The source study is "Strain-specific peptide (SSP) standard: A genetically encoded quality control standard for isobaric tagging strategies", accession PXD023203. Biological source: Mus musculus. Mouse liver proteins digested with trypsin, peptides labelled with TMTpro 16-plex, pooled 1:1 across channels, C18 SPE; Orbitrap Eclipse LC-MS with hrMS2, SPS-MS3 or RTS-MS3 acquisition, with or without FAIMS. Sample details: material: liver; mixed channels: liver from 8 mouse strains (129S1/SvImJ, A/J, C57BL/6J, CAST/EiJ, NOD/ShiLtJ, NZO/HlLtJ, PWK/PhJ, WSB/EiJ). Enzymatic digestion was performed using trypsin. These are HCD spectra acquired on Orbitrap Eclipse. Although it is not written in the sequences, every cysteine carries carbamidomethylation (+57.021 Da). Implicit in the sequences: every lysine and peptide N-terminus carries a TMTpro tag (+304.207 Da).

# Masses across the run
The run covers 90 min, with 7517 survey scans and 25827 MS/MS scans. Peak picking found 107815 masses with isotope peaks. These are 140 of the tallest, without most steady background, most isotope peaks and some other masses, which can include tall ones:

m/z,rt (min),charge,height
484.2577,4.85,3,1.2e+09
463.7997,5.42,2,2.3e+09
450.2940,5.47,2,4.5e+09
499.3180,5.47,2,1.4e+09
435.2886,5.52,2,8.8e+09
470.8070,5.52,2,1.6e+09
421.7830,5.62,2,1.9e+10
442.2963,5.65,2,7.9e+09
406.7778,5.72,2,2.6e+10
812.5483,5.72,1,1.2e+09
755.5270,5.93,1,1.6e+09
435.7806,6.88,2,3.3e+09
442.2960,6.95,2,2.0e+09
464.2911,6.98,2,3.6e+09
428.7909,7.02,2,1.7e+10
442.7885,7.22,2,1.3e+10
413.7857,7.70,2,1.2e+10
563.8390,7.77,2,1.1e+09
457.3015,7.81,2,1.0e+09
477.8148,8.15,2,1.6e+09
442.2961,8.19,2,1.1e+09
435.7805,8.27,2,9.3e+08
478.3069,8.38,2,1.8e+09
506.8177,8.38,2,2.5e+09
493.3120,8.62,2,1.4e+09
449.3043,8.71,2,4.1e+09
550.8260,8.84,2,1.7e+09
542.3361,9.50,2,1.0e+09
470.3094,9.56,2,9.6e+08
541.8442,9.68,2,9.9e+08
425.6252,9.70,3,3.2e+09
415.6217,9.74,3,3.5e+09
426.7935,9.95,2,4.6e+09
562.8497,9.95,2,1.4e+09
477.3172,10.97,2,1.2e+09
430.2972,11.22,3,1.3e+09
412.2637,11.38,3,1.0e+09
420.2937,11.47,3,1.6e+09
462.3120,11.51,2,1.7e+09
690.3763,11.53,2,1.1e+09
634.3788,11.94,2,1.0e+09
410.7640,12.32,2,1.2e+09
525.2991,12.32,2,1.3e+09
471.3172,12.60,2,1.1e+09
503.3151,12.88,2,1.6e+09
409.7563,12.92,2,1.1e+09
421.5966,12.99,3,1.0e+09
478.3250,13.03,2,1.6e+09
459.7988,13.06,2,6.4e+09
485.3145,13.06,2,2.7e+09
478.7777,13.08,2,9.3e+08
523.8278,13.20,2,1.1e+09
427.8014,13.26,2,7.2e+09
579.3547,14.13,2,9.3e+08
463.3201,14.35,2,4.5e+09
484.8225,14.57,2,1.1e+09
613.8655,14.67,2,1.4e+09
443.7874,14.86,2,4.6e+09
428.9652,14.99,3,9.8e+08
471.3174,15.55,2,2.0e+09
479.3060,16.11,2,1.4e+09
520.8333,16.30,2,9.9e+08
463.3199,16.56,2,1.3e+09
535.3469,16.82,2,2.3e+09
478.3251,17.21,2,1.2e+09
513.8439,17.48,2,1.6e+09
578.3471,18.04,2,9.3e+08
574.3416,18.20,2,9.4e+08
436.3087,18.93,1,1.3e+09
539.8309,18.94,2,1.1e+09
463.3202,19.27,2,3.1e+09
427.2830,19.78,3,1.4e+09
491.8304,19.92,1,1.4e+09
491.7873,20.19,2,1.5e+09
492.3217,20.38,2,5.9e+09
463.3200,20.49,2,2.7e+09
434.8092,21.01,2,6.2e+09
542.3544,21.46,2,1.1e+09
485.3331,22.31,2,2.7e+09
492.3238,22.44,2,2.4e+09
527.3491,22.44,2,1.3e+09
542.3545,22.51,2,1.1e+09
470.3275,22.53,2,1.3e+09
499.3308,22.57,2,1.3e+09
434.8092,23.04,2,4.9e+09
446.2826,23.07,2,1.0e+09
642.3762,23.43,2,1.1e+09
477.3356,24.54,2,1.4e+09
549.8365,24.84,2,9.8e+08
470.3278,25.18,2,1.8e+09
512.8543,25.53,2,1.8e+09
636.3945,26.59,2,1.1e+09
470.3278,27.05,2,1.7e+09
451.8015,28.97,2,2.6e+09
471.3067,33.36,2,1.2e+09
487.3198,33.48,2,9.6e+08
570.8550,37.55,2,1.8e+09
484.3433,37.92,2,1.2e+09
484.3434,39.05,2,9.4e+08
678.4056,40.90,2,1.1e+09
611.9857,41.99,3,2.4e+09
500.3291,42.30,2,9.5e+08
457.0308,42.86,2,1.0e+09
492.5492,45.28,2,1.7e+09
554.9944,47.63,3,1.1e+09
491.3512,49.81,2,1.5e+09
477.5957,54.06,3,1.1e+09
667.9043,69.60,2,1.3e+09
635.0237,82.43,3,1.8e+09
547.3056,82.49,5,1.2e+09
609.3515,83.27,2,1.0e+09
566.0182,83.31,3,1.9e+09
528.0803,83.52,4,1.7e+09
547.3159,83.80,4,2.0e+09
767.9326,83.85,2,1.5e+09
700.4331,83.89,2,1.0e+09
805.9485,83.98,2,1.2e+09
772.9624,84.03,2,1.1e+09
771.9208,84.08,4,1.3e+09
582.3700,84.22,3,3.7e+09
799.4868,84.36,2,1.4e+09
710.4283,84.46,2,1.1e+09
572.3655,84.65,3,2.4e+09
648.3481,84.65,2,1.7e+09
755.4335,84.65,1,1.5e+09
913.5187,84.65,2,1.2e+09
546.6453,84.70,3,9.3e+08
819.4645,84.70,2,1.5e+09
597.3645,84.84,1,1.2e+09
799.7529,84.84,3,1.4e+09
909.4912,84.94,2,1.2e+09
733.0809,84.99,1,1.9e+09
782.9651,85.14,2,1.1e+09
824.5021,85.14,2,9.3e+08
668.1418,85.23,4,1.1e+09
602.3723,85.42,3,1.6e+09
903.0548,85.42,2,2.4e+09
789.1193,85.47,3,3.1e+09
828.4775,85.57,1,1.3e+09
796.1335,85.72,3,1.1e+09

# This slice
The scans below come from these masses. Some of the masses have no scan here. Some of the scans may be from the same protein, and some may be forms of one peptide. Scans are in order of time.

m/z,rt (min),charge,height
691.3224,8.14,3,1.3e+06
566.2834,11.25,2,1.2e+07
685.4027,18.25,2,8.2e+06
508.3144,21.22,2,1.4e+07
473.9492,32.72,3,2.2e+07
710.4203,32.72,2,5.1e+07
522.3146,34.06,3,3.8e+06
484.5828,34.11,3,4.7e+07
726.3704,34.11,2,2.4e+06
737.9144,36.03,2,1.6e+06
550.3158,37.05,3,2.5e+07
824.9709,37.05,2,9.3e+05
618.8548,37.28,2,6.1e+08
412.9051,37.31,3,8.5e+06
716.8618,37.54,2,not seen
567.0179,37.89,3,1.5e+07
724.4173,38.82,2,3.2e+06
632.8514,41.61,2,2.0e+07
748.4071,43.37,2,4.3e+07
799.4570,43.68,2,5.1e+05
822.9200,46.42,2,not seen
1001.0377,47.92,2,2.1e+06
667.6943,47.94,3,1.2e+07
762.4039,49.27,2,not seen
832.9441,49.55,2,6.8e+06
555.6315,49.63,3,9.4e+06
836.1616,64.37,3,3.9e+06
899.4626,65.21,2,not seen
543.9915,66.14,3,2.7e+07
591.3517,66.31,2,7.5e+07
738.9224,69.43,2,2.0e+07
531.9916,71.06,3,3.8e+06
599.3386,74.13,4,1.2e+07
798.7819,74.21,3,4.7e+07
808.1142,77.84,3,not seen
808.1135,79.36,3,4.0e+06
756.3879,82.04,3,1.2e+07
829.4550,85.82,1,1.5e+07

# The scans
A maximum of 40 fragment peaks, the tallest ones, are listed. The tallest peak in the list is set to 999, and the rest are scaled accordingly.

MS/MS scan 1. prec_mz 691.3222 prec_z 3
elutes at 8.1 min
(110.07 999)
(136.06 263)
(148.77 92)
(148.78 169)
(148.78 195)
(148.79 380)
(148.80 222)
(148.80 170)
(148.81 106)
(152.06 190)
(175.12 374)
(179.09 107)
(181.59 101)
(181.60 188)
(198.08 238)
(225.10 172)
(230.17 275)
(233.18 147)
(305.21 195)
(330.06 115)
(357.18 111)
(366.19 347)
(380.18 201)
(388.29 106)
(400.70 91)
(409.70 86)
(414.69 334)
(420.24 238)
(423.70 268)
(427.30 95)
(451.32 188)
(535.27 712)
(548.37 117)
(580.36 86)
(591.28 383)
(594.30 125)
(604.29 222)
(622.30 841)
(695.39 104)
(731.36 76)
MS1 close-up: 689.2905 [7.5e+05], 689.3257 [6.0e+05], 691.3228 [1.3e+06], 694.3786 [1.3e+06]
Top candidate: DDSHSAEDSEDEK
Est. probability: 0.99
Alternatives: none found
Peak identities:
451.32,y1
580.36,y2
695.39,y3
420.24,b1
535.27,b2
622.30,b3
380.18,b4²⁺
423.70,b5²⁺
604.29,b3-H2O
414.69,b5-H2O²⁺
594.30,a3
225.10,internal SH
110.07,imm(H)
305.21,tag ion

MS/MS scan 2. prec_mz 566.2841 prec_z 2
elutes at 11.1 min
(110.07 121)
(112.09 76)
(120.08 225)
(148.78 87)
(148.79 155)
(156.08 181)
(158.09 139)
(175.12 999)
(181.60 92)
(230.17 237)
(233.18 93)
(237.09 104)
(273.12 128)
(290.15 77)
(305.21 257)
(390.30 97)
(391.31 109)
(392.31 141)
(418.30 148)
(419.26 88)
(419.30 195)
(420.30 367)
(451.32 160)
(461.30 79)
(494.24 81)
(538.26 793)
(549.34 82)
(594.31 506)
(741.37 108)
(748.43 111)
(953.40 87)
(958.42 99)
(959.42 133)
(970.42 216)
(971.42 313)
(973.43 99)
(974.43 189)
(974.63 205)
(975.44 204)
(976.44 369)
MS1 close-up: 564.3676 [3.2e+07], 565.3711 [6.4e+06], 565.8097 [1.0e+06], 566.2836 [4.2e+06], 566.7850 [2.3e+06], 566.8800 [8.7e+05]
Top candidate: SSDFTDR
Est. probability: 0.98
Alternatives: none found
Peak identities:
175.12,y1
290.15,y2
538.26,y4
594.31,b3
741.37,b4
158.09,y1-NH3
273.12,y2-NH3
112.09,imm(R-NH3)
120.08,imm(F)
305.21,tag ion

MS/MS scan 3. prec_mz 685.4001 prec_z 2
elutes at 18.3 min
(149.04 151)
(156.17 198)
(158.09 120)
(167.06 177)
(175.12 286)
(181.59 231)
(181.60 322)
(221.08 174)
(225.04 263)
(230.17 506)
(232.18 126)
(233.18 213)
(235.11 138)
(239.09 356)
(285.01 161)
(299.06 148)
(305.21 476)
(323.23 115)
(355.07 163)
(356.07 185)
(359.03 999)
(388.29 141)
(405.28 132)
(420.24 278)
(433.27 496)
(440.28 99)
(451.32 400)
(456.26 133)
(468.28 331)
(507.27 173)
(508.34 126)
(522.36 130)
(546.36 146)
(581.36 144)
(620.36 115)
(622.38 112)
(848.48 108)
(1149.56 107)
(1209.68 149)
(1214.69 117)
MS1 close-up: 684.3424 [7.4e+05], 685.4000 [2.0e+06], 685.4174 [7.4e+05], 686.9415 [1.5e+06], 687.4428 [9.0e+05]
Top candidate: DSLQNGK
Est. probability: 0.80
Alternatives: DSLGGNAK (0.10)
More than one sequence is compatible with the scan.
Peak identities (top candidate):
451.32,y1
508.34,y2
622.38,y3
420.24,b1
507.27,b2
620.36,b3
305.21,tag ion

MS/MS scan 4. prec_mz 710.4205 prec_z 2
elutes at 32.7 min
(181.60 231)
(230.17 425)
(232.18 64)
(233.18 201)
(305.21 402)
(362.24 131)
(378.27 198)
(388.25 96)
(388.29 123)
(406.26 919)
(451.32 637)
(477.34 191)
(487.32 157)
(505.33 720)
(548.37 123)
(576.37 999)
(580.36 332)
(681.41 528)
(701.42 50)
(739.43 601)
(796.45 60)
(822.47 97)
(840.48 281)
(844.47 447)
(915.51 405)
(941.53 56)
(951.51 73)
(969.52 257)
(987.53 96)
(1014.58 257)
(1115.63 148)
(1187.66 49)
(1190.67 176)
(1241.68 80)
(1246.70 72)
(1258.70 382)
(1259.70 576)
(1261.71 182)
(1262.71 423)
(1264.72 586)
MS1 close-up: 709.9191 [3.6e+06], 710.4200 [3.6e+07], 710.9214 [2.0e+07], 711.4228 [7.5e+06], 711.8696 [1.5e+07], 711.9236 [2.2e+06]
Top candidate: TVAYTEK
Est. probability: 0.99
Alternatives: none found
Peak identities:
451.32,y1
580.36,y2
681.41,y3
844.47,y4
915.51,y5
1014.58,y6
406.26,b1
505.33,b2
576.37,b3
739.43,b4
840.48,b5
969.52,b6
487.32,b2-H2O
822.47,b5-H2O
951.51,b6-H2O
378.27,a1
477.34,a2
548.37,a3
941.53,a6
701.42,precursor-H2O²⁺
305.21,tag ion

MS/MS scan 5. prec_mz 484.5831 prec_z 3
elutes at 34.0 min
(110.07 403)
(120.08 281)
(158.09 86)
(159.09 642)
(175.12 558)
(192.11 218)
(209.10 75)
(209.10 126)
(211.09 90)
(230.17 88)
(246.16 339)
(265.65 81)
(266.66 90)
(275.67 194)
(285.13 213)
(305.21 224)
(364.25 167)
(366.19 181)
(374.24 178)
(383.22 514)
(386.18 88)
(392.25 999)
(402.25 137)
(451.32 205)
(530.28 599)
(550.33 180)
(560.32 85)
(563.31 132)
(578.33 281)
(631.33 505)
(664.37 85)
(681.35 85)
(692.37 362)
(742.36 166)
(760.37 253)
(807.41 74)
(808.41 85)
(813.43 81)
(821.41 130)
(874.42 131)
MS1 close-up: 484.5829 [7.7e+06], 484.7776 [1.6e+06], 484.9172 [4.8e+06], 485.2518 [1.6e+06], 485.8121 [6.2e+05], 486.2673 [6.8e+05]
Top candidate: SWNETFHAR
Est. probability: 0.99
Alternatives: none found
Peak identities:
175.12,y1
246.16,y2
383.22,y3
192.11,y3²⁺
530.28,y4
265.65,y4²⁺
631.33,y5
760.37,y6
874.42,y7
392.25,b1
578.33,b2
692.37,b3
821.41,b4
158.09,y1-NH3
366.19,y3-NH3
742.36,y6-H2O
560.32,b2-H2O
364.25,a1
550.33,a2
664.37,a3
209.10,internal HA
285.13,internal FH
386.18,internal TFH
110.07,imm(H)
120.08,imm(F)
159.09,imm(W)
305.21,tag ion

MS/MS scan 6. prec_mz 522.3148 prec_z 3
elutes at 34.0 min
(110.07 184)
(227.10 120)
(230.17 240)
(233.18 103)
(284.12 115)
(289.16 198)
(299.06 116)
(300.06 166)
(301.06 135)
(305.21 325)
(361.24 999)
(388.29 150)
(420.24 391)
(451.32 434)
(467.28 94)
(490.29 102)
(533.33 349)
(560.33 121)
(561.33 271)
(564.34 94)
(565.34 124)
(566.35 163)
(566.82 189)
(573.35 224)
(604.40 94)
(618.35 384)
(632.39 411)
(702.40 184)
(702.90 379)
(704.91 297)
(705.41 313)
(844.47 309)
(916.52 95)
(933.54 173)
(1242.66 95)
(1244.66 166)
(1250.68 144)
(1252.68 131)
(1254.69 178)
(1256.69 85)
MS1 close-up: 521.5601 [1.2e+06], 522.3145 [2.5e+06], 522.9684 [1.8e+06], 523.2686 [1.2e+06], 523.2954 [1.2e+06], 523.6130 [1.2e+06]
Top candidate: DLVPDNRK
Est. probability: 0.98
Alternatives: none found
Peak identities:
451.32,y1
361.24,y3²⁺
933.54,y5
467.28,y5²⁺
573.35,y7²⁺
420.24,b1
533.33,b2
632.39,b3
844.47,b5
916.52,y5-NH3
604.40,a3
305.21,tag ion

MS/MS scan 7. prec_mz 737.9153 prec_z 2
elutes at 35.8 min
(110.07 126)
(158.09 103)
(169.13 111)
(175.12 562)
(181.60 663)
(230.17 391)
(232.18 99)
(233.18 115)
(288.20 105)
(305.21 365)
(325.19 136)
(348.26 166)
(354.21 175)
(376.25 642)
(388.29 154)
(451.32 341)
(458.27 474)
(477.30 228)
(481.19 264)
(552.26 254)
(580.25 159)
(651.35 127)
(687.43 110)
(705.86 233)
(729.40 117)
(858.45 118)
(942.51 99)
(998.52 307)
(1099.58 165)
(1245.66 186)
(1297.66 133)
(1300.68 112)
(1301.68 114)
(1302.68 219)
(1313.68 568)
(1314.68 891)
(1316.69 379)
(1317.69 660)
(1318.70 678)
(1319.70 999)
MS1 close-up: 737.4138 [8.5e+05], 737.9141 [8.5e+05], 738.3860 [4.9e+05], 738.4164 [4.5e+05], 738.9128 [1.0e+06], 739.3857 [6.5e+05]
Top candidate: ATPLNSESPVR
Est. probability: 0.99
Alternatives: none found
Peak identities:
175.12,y1
458.27,y4
998.52,y9
1099.58,y10
376.25,b1
477.30,b2
687.43,b4
158.09,y1-NH3
354.21,y3-NH3
348.26,a1
729.40,precursor-NH3²⁺
325.19,internal PLN
305.21,tag ion

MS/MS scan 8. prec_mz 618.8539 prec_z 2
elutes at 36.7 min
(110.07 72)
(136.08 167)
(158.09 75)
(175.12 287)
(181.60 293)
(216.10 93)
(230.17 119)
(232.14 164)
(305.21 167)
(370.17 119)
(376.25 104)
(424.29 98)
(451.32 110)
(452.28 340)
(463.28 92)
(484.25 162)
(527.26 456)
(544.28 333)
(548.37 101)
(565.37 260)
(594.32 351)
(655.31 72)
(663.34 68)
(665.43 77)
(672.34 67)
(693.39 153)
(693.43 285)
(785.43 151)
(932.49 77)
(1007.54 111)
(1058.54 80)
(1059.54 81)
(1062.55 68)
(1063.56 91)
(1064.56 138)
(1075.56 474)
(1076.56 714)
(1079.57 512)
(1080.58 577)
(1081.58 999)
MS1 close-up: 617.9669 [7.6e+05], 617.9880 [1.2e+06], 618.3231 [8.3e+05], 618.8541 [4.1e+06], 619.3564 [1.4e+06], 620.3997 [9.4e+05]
Top candidate: FLQPGSQR
Est. probability: 0.99
Alternatives: none found
Peak identities:
175.12,y1
544.28,y5
672.34,y6
785.43,y7
452.28,b1
565.37,b2
693.43,b3
158.09,y1-NH3
527.26,y5-NH3
655.31,y6-NH3
424.29,a1
665.43,a3
370.17,internal QPGS
305.21,tag ion

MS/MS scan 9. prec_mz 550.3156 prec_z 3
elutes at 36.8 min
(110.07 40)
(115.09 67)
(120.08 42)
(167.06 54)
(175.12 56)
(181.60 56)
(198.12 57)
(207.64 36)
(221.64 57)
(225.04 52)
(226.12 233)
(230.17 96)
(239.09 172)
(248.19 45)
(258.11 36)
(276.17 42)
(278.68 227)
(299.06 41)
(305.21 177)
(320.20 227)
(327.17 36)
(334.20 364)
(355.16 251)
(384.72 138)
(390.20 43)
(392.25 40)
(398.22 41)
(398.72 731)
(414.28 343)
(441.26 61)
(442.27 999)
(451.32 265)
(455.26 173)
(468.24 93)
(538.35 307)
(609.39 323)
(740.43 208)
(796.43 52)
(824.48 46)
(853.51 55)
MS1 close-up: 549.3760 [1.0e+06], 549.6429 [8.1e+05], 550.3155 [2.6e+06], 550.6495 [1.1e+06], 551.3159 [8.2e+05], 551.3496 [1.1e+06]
Top candidate: HPQELMASK
Est. probability: 0.99
Alternatives: none found
Peak identities:
451.32,y1
538.35,y2
609.39,y3
740.43,y4
853.51,y5
442.27,b1
221.64,b1²⁺
334.20,b3²⁺
796.43,b4
398.72,b4²⁺
455.26,b5²⁺
390.20,b4-NH3²⁺
414.28,a1
198.12,internal PQ-CO
226.12,internal PQ
258.11,internal QE
355.16,internal PQE
468.24,internal PQEL
110.07,imm(H)
305.21,tag ion

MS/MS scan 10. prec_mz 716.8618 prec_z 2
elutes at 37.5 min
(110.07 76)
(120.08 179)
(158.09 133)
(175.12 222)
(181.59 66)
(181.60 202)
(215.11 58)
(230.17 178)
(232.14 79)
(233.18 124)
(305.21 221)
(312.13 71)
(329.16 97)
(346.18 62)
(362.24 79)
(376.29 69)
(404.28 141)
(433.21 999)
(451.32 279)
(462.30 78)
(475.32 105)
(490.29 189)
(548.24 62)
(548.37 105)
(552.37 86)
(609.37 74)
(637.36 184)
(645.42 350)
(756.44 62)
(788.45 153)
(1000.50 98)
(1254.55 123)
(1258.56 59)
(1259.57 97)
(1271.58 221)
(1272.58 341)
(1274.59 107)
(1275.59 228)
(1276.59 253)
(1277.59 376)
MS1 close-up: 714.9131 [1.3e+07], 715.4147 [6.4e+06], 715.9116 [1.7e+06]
Top candidate: GQFFTDSNGR
Est. probability: 0.99
Alternatives: none found
Peak identities:
175.12,y1
232.14,y2
346.18,y3
433.21,y4
548.24,y5
362.24,b1
490.29,b2
637.36,b3
1000.50,b6
158.09,y1-NH3
215.11,y2-NH3
329.16,y3-NH3
462.30,a2
609.37,a3
120.08,imm(F)
305.21,tag ion

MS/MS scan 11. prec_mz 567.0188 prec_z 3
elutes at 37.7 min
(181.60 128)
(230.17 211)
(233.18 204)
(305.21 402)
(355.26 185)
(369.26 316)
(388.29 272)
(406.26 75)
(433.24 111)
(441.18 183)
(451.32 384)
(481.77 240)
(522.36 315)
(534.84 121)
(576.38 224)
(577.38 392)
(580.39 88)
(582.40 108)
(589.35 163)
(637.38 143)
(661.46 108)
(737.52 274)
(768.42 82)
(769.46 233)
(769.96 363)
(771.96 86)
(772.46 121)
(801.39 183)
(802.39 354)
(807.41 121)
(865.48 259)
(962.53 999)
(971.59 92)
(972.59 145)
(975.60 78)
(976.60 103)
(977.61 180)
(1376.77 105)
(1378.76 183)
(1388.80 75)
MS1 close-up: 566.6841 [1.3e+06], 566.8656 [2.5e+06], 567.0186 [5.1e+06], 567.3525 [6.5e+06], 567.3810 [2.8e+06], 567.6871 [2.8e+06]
Top candidate: KPPMDAK
Est. probability: 0.99
Alternatives: none found
Peak identities:
451.32,y1
522.36,y2
637.38,y3
768.42,y4
865.48,y5
433.24,y5²⁺
962.53,y6
481.77,y6²⁺
737.52,b1
369.26,b1²⁺
589.35,b5²⁺
441.18,internal PPMD
305.21,tag ion

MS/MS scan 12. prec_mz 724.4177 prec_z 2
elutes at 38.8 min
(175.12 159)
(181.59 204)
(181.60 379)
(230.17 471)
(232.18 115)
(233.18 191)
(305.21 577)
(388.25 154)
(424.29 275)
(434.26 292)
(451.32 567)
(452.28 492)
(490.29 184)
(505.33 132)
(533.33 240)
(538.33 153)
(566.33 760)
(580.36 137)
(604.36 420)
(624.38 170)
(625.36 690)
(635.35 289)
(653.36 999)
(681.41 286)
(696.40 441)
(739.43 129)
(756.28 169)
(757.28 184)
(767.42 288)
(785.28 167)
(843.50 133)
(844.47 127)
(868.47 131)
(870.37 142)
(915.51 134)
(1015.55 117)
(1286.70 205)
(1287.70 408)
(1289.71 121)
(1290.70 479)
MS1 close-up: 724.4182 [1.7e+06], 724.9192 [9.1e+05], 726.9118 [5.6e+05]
Against scan 4, the neutral mass is about 27.99 Da heavier. Recurring here: scan 4's y1, y2, y3, y4 and y5. Moved by the same mass: that scan's b1 to 434.26, b2 to 533.33, b3 to 604.36, b4 to 767.42, b5 to 868.47.
Top candidate: T[Formyl]VAYTEK
Est. probability: 0.90
Alternatives: none found
Peak identities:
451.32,y1
580.36,y2
681.41,y3
844.47,y4
915.51,y5
434.26,b1
533.33,b2
604.36,b3
767.42,b4
868.47,b5
505.33,a2
739.43,a4
305.21,tag ion

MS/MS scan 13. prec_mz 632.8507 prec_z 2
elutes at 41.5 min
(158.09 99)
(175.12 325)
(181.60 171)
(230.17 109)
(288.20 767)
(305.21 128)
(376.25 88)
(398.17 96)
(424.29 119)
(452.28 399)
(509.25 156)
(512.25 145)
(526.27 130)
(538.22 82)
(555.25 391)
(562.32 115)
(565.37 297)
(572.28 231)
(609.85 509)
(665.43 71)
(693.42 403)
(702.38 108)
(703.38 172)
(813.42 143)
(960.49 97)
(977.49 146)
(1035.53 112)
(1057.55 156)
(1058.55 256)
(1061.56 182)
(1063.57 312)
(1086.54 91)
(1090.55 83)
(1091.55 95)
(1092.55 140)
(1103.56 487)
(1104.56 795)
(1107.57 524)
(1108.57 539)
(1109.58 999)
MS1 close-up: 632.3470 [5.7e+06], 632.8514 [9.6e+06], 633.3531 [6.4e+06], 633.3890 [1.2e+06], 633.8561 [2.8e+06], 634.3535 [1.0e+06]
Relative to scan 8, this peptide measures about 27.99 Da heavier. The peaks in common include that scan's b1, b2, b3 and y1. Moved by the same mass: that scan's y5 to 572.28, y7 to 813.42.
Top candidate: FLQPGS[Formyl]QR
Est. probability: 0.85
Alternatives: none found
Peak identities:
175.12,y1
572.28,y5
813.42,y7
452.28,b1
565.37,b2
693.42,b3
158.09,y1-NH3
555.25,y5-NH3
424.29,a1
665.43,a3
398.17,internal QPGS[Formyl]
305.21,tag ion

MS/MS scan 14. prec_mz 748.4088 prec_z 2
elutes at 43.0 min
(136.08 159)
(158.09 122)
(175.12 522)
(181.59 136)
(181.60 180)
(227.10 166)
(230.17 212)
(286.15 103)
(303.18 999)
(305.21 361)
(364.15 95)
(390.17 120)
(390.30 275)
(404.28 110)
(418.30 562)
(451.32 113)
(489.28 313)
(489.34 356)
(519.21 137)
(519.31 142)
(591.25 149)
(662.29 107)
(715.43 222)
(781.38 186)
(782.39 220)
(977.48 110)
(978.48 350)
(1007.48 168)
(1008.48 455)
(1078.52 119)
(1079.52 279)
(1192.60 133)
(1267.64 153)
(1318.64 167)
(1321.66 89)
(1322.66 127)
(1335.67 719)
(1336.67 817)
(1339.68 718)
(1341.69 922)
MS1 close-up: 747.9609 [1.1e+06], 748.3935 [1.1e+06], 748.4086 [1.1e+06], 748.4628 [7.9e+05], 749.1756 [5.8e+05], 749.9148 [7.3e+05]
Top candidate: LAPEYEAAATR
Est. probability: 0.99
Alternatives: none found
Peak identities:
175.12,y1
489.28,y5
781.38,y7
1007.48,y9
1078.52,y10
418.30,b1
489.34,b2
715.43,b4
158.09,y1-NH3
390.30,a1
364.15,internal YEA
390.17,internal PEY
519.21,internal PEYE
136.08,imm(Y)
305.21,tag ion

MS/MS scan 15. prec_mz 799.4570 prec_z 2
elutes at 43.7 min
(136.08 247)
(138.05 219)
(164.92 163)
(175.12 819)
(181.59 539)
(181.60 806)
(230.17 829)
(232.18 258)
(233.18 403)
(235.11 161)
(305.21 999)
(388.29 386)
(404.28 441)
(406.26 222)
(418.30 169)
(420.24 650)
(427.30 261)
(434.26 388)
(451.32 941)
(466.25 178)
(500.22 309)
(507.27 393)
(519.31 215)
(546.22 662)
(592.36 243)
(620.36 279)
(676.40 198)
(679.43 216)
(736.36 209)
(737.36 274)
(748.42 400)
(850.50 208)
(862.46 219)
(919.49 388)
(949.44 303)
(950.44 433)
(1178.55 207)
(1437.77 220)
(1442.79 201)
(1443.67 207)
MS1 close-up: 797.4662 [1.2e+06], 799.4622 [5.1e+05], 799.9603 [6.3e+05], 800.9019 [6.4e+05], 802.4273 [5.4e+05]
Top candidate: DSLQNGKLD
Est. probability: 0.90
Alternatives: none found
Peak identities:
679.43,y3
850.50,y5
420.24,b1
507.27,b2
620.36,b3
748.42,b4
862.46,b5
919.49,b6
676.40,b7²⁺
592.36,a3
305.21,tag ion

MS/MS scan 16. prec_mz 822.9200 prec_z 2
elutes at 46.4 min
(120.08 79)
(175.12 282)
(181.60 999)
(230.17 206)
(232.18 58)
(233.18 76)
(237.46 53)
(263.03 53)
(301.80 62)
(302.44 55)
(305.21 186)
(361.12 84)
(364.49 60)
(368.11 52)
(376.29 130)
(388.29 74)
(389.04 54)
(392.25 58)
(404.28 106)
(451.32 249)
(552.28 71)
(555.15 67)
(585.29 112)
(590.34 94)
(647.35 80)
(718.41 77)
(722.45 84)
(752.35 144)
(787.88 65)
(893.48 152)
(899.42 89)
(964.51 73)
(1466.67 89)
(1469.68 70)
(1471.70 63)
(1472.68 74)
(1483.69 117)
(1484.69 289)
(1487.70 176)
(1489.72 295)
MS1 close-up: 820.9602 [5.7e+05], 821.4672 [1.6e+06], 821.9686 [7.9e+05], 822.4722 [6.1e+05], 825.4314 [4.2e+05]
Top candidate: SCAEFVSGSQLR
Est. probability: 0.90
Alternatives: none found
Peak identities:
175.12,y1
647.35,y6
893.48,y8
392.25,b1
552.28,b2
752.35,b4
899.42,b5
120.08,imm(F)
305.21,tag ion

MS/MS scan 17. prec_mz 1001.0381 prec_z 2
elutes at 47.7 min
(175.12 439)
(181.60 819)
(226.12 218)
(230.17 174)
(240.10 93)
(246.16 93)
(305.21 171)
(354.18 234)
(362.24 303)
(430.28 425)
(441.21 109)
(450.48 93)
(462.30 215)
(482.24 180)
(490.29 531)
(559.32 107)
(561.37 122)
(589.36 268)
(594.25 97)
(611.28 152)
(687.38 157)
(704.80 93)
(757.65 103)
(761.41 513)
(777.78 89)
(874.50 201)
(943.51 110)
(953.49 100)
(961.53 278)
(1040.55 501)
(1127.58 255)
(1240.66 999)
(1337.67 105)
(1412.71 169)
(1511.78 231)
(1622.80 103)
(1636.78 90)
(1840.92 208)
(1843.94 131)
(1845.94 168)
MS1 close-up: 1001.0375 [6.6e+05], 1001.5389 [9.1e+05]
Top candidate: GQVGDLSPQQQEALAR
Est. probability: 0.99
Alternatives: none found
Peak identities:
175.12,y1
246.16,y2
430.28,y4
559.32,y5
687.38,y6
1040.55,y9
1127.58,y10
1240.66,y11
1412.71,y13
1511.78,y14
362.24,b1
490.29,b2
589.36,b3
761.41,b5
874.50,b6
961.53,b7
1337.67,y12-H2O
1622.80,y15-NH3
462.30,a2
561.37,a3
226.12,internal PQ
354.18,internal PQQ
441.21,internal SPQQ
482.24,internal PQQQ
611.28,internal PQQQE
305.21,tag ion

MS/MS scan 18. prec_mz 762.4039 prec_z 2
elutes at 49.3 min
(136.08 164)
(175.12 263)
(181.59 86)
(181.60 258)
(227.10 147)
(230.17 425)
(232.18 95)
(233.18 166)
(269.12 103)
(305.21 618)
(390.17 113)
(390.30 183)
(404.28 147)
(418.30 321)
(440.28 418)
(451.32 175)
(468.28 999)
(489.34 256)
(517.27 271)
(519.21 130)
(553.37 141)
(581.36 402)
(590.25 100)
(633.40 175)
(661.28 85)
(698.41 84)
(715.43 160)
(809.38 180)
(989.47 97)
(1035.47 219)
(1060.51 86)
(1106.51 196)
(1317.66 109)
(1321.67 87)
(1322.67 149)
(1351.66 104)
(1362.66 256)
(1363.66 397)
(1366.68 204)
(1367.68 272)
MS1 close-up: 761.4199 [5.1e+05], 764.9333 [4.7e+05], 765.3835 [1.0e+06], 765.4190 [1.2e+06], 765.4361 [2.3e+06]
Against scan 14, this peptide measures about 27.99 Da heavier. Recurring here: scan 14's b1, b2, b4 and y1. Shifted by that mass: scan 14's y5 to 517.27, y7 to 809.38, y9 to 1035.47, y10 to 1106.51.
Top candidate: LAPEYEAAAT[Formyl]R
Est. probability: 0.85
Alternatives: none found
Peak identities:
175.12,y1
517.27,y5
809.38,y7
1035.47,y9
1106.51,y10
418.30,b1
489.34,b2
715.43,b4
390.30,a1
390.17,internal PEY
519.21,internal PEYE
590.25,internal PEYEA
661.28,internal PEYEAA
136.08,imm(Y)
305.21,tag ion

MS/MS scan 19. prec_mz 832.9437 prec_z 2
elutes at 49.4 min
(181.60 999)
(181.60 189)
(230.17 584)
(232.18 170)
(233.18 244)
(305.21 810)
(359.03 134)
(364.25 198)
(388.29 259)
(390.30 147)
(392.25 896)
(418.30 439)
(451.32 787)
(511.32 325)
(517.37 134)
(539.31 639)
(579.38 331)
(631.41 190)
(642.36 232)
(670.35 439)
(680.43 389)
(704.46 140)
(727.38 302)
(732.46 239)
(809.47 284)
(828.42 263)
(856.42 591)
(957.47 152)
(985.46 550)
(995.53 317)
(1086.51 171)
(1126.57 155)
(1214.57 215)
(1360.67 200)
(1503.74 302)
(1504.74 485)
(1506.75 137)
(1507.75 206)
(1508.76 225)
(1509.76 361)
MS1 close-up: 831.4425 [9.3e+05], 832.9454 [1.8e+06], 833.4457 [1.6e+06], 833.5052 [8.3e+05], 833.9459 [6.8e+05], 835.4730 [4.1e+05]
Top candidate: SFMGEETQK
Est. probability: 0.99
Alternatives: none found
Peak identities:
451.32,y1
579.38,y2
680.43,y3
809.47,y4
995.53,y6
1126.57,y7
392.25,b1
539.31,b2
670.35,b3
727.38,b4
856.42,b5
985.46,b6
1086.51,b7
1214.57,b8
364.25,a1
511.32,a2
642.36,a3
828.42,a5
957.47,a6
305.21,tag ion

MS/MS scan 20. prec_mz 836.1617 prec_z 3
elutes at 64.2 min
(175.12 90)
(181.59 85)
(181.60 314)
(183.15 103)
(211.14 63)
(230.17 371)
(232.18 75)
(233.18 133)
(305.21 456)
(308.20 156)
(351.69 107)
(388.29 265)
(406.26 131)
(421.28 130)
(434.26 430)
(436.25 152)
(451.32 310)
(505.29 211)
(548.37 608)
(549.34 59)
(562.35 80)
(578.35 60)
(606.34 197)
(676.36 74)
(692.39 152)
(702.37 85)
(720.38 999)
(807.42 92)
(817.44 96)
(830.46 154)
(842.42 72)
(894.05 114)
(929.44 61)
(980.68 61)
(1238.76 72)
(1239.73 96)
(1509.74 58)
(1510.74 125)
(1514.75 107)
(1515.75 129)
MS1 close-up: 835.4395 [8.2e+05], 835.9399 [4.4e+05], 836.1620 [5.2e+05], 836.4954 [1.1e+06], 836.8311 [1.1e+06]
Top candidate: EATNPPIIQEEKPK
Est. probability: 0.99
Alternatives: none found
Peak identities:
451.32,y1
548.37,y2
980.68,y3
1238.76,y5
894.05,y10²⁺
434.26,b1
505.29,b2
606.34,b3
720.38,b4
817.44,b5
702.37,b4-H2O
406.26,a1
578.35,a3
692.39,a4
183.15,internal PI-CO
211.14,internal PI
308.20,internal PPI
421.28,internal PPII
549.34,internal PPIIQ
562.35,internal EK
305.21,tag ion

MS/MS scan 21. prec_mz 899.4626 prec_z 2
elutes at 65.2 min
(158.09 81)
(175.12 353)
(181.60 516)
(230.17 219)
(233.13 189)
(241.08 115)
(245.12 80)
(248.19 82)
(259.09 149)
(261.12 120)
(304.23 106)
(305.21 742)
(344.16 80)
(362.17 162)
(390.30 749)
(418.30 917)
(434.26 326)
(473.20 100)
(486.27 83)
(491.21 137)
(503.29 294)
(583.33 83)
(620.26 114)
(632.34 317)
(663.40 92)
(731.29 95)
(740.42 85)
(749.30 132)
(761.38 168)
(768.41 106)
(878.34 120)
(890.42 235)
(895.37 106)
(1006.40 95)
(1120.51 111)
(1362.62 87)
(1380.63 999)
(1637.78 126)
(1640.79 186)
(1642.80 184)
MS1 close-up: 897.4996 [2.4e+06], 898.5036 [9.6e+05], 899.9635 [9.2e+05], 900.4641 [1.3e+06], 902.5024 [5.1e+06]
Top candidate: LPYTEEEEQLSR
Est. probability: 0.99
Alternatives: none found
Peak identities:
175.12,y1
503.29,y4
632.34,y5
761.38,y6
890.42,y7
1120.51,y9
1380.63,y11
418.30,b1
158.09,y1-NH3
245.12,y2-NH3
486.27,y4-NH3
1362.62,y11-H2O
390.30,a1
233.13,internal PY-CO
241.08,internal EE-H2O
259.09,internal EE
261.12,internal PY
344.16,internal PYT-H2O
362.17,internal PYT
491.21,internal PYTE
620.26,internal PYTEE
749.30,internal PYTEEE
305.21,tag ion

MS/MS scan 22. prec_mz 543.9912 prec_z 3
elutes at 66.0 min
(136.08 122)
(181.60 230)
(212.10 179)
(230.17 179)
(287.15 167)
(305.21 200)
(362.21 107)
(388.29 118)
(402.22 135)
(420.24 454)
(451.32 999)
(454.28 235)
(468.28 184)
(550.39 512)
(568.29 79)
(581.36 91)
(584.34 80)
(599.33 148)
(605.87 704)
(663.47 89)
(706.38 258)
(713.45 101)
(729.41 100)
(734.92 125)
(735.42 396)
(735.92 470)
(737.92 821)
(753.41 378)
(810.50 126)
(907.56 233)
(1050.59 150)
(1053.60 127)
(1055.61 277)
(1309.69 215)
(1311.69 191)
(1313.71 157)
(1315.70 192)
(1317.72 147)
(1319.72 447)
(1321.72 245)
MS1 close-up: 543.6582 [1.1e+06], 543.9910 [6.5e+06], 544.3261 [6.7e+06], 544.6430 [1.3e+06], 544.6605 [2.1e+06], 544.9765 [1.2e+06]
Top candidate: DFRPPYVK
Est. probability: 0.99
Alternatives: none found
Peak identities:
451.32,y1
550.39,y2
713.45,y3
810.50,y4
907.56,y5
454.28,y5²⁺
605.87,y7²⁺
420.24,b1
362.21,b3²⁺
706.38,b3-NH3
402.22,b4-NH3²⁺
136.08,imm(Y)
305.21,tag ion

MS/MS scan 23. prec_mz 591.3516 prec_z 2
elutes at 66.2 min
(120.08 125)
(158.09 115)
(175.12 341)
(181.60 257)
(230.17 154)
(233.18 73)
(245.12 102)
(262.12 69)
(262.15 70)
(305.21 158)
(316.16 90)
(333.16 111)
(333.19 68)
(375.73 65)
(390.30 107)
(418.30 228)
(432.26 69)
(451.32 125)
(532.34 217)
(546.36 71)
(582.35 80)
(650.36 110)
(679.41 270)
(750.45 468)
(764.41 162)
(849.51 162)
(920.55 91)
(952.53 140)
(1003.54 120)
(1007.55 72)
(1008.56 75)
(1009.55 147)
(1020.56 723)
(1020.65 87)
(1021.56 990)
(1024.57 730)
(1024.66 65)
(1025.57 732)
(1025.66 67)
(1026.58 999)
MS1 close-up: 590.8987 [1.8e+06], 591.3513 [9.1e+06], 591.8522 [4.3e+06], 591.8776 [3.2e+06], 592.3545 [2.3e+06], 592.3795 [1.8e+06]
Top candidate: LNFAVASR
Est. probability: 0.99
Alternatives: none found
Peak identities:
175.12,y1
262.15,y2
333.19,y3
432.26,y4
650.36,y6
764.41,y7
418.30,b1
532.34,b2
679.41,b3
750.45,b4
849.51,b5
920.55,b6
158.09,y1-NH3
245.12,y2-NH3
316.16,y3-NH3
390.30,a1
582.35,precursor-H2O²⁺
333.16,internal NFA
120.08,imm(F)
305.21,tag ion

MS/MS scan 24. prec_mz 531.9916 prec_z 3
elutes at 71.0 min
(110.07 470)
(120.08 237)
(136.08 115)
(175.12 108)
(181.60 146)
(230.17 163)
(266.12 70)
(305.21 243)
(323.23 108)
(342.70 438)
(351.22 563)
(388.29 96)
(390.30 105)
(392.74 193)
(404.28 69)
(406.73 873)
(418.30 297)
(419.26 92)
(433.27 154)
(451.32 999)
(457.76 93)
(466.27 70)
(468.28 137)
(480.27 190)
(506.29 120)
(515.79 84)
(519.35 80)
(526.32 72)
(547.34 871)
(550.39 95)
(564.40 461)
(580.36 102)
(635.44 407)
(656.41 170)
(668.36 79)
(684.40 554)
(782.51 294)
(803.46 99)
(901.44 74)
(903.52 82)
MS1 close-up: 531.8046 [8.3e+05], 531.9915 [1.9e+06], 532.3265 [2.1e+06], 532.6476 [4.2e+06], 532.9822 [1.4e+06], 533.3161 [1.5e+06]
Top candidate: LEHQFALK
Est. probability: 0.99
Alternatives: none found
Peak identities:
451.32,y1
564.40,y2
635.44,y3
782.51,y4
418.30,b1
547.34,b2
684.40,b3
342.70,b3²⁺
406.73,b4²⁺
480.27,b5²⁺
515.79,b6²⁺
390.30,a1
519.35,a2
656.41,a3
526.32,precursor-NH3³⁺
266.12,internal HQ
110.07,imm(H)
120.08,imm(F)
305.21,tag ion

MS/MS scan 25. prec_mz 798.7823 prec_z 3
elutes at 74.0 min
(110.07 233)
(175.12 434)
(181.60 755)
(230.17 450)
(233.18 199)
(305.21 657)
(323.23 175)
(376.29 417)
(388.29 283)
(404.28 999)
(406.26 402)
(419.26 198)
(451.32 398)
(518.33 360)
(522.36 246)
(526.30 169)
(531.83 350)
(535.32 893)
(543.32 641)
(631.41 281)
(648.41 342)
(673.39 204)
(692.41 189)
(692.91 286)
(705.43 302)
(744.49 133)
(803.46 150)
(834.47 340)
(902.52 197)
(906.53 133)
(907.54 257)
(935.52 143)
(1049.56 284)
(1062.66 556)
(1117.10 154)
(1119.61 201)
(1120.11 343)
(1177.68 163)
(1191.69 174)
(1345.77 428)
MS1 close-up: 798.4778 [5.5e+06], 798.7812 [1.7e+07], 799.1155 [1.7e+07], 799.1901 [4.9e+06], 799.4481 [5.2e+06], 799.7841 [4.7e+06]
Top candidate: VMLGETNPADSKPGTIR
Est. probability: 0.99
Alternatives: none found
Peak identities:
175.12,y1
543.32,y5
1062.66,y7
531.83,y7²⁺
1177.68,y8
1345.77,y10
673.39,y10²⁺
404.28,b1
535.32,b2
648.41,b3
705.43,b4
834.47,b5
935.52,b6
1049.56,b7
526.30,y5-NH3
376.29,a1
803.46,internal PADSK
305.21,tag ion

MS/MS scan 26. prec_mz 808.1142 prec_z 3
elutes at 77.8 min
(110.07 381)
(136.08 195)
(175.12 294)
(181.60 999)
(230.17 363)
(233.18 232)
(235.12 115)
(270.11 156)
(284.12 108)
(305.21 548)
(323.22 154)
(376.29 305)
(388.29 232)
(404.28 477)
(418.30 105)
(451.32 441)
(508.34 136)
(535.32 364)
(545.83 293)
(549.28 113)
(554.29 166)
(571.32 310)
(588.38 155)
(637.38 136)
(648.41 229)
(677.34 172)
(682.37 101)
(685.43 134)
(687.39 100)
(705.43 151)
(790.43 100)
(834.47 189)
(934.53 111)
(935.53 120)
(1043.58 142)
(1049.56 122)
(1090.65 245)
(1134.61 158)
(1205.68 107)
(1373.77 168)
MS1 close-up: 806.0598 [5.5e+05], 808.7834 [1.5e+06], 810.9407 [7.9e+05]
Compared with scan 25, the neutral mass is about 28.00 Da heavier. Shared peaks include scan 25's b1, b2, b3, b4, b5, b7 and y1. Shifted by that mass, divided by the ion's charge: scan 25's y5 to 571.32, y7 to 1090.65, y7²⁺ to 545.83, y8 to 1205.68, y10 to 1373.77.
Top candidate: VMLGETNPADSKPGT[Formyl]IR
Est. probability: 0.85
Alternatives: none found
Peak identities:
175.12,y1
571.32,y5
1090.65,y7
545.83,y7²⁺
1205.68,y8
1373.77,y10
687.39,y10²⁺
404.28,b1
535.32,b2
648.41,b3
705.43,b4
834.47,b5
1049.56,b7
554.29,y5-NH3
376.29,a1
284.12,internal PAD
305.21,tag ion

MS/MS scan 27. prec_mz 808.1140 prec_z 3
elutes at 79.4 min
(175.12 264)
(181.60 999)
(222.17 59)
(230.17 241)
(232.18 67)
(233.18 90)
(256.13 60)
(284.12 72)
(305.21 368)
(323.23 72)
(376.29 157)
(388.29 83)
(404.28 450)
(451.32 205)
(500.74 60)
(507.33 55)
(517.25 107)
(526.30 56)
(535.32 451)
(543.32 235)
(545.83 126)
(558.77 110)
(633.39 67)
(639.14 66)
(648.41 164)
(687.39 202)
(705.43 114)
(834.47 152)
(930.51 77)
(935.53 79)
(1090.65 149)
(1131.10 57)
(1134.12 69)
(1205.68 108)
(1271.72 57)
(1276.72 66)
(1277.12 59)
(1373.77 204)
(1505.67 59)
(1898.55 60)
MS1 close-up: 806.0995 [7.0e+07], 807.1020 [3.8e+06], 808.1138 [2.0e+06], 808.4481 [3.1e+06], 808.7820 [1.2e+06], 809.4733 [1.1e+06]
Same precursor as scan 26, but 2 min later. A modification may sit on another residue here, which would move the fragments between the two sites. Shared peaks include scan 26's b4, b5, y1, y7, y7²⁺, y8, y10 and y10²⁺.
Top candidate: VMLGETNPADS[Formyl]KPGTIR
Est. probability: 0.90
Alternatives: none found
Peak identities:
175.12,y1
543.32,y5
1090.65,y7
545.83,y7²⁺
1205.68,y8
1276.72,y9
1373.77,y10
687.39,y10²⁺
404.28,b1
535.32,b2
648.41,b3
705.43,b4
834.47,b5
526.30,y5-NH3
376.29,a1
507.33,a2
256.13,internal PGT
284.12,internal PAD
305.21,tag ion

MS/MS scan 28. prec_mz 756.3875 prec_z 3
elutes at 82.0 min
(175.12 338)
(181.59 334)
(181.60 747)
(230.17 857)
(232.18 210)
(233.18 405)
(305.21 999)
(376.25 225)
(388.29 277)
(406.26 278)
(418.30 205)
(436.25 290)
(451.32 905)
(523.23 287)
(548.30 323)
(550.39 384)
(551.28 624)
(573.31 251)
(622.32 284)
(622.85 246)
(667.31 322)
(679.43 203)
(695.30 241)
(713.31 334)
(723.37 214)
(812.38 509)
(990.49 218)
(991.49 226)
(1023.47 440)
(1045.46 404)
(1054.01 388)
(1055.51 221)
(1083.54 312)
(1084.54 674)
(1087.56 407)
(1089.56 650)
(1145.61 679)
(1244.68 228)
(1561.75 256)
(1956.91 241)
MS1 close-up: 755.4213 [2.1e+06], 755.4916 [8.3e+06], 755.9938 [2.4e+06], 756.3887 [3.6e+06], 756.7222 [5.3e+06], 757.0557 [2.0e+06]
Top candidate: MDATANDVPSPYEVK with a sodium ion in place of a proton (+21.982 Da) (unlocalised)
Est. probability: 0.90
Alternatives: none found
Peak identities:
451.32,y1
550.39,y2
1145.61,y7
573.31,y7²⁺
1244.68,y8
622.85,y8²⁺
436.25,b1
551.28,b2
622.32,b3
723.37,b4
1023.47,b7
695.30,internal PSPYE[Cation:Na]V
305.21,tag ion

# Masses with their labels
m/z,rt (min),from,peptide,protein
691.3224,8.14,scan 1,DDSHSAEDSEDEK,Nucks1
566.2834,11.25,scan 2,SSDFTDR,Aqp1
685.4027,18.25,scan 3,DSLQNGK (uncertain),"Tlcd4, if the peptide is right"
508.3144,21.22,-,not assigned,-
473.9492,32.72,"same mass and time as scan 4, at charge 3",TVAYTEK,Pdia3
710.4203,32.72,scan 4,TVAYTEK,Pdia3
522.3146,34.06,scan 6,DLVPDNRK,RTRAF
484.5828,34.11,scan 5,SWNETFHAR,Atp5pd
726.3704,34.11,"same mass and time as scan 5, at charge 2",SWNETFHAR,Atp5pd
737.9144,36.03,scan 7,ATPLNSESPVR,C2cd2
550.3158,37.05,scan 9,HPQELMASK,Ces2e
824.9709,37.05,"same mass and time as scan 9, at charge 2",HPQELMASK,Ces2e
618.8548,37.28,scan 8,FLQPGSQR,Gsta1 (or a close relative)
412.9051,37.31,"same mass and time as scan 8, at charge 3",FLQPGSQR,Gsta1 (or a close relative)
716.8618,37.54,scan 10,GQFFTDSNGR,Man2b1
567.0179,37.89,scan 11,KPPMDAK,Gsta1
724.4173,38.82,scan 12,T[Formyl]VAYTEK,Pdia3
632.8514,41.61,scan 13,FLQPGS[Formyl]QR,Gsta1 (or a close relative)
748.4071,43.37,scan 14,LAPEYEAAATR,Pdia3
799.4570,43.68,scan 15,DSLQNGKLD,Tlcd4
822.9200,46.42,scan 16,SCAEFVSGSQLR,Atp5pd
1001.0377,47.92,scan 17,GQVGDLSPQQQEALAR,Sec14l4
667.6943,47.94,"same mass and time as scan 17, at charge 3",GQVGDLSPQQQEALAR,Sec14l4
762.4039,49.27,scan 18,LAPEYEAAAT[Formyl]R,Pdia3
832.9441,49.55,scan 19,SFMGEETQK,Sec14l4
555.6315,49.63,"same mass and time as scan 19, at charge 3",SFMGEETQK,Sec14l4
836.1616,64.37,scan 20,EATNPPIIQEEKPK,Pdia3
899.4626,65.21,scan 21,LPYTEEEEQLSR,Ces2e
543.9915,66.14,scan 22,DFRPPYVK,Ces2e
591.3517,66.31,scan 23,LNFAVASR,Pdia3
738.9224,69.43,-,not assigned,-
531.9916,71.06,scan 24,LEHQFALK,Man2b1
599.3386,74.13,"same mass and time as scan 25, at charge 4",VMLGETNPADSKPGTIR,Nme2 (or a close relative)
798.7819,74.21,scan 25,VMLGETNPADSKPGTIR,Nme2 (or a close relative)
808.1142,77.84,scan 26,VMLGETNPADSKPGT[Formyl]IR,Nme2 (or a close relative)
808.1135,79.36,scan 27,VMLGETNPADS[Formyl]KPGTIR,Nme2 (or a close relative)
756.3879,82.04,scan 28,"MDATANDVPSPYEVK and a sodium ion in place of a proton (+21.982 Da), position not fixed by the fragments",Pdia3
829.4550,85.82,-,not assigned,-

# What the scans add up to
- Scans 4, 12, 14, 18, 20, 23 and 28: 5 peptides of Protein disulfide-isomerase A3 (Pdia3, P27773). These scans cover residues 63-73, 219-225, 297-304, 434-448 and 483-496 of its 505 residues.
- Scans 5 and 16: 2 peptides of ATP synthase peripheral stalk subunit d, mitochondrial (Atp5pd, Q9DCX2). These scans cover residues 33-41 and 100-111 of its 161 residues.
- Scans 8, 11 and 13: 2 peptides of Glutathione S-transferase A1 (Gsta1, P13745). These scans cover residues 197-211 of its 223 residues. 1 of the peptides could also come from a close relative.
- Scans 9, 21 and 22: 3 peptides of Pyrethroid hydrolase Ces2e (Ces2e, Q8BK48). These scans cover residues 322-330, 447-454 and 474-485 of its 559 residues.
- Scans 10 and 24: 2 peptides of Lysosomal alpha-mannosidase (Man2b1, O09159). These scans cover residues 742-751 and 918-925 of its 1013 residues.
- Scans 17 and 19: 2 peptides of SEC14-like protein 4 (Sec14l4, Q8R0F9). These scans cover residues 3-18 and 207-215 of its 403 residues.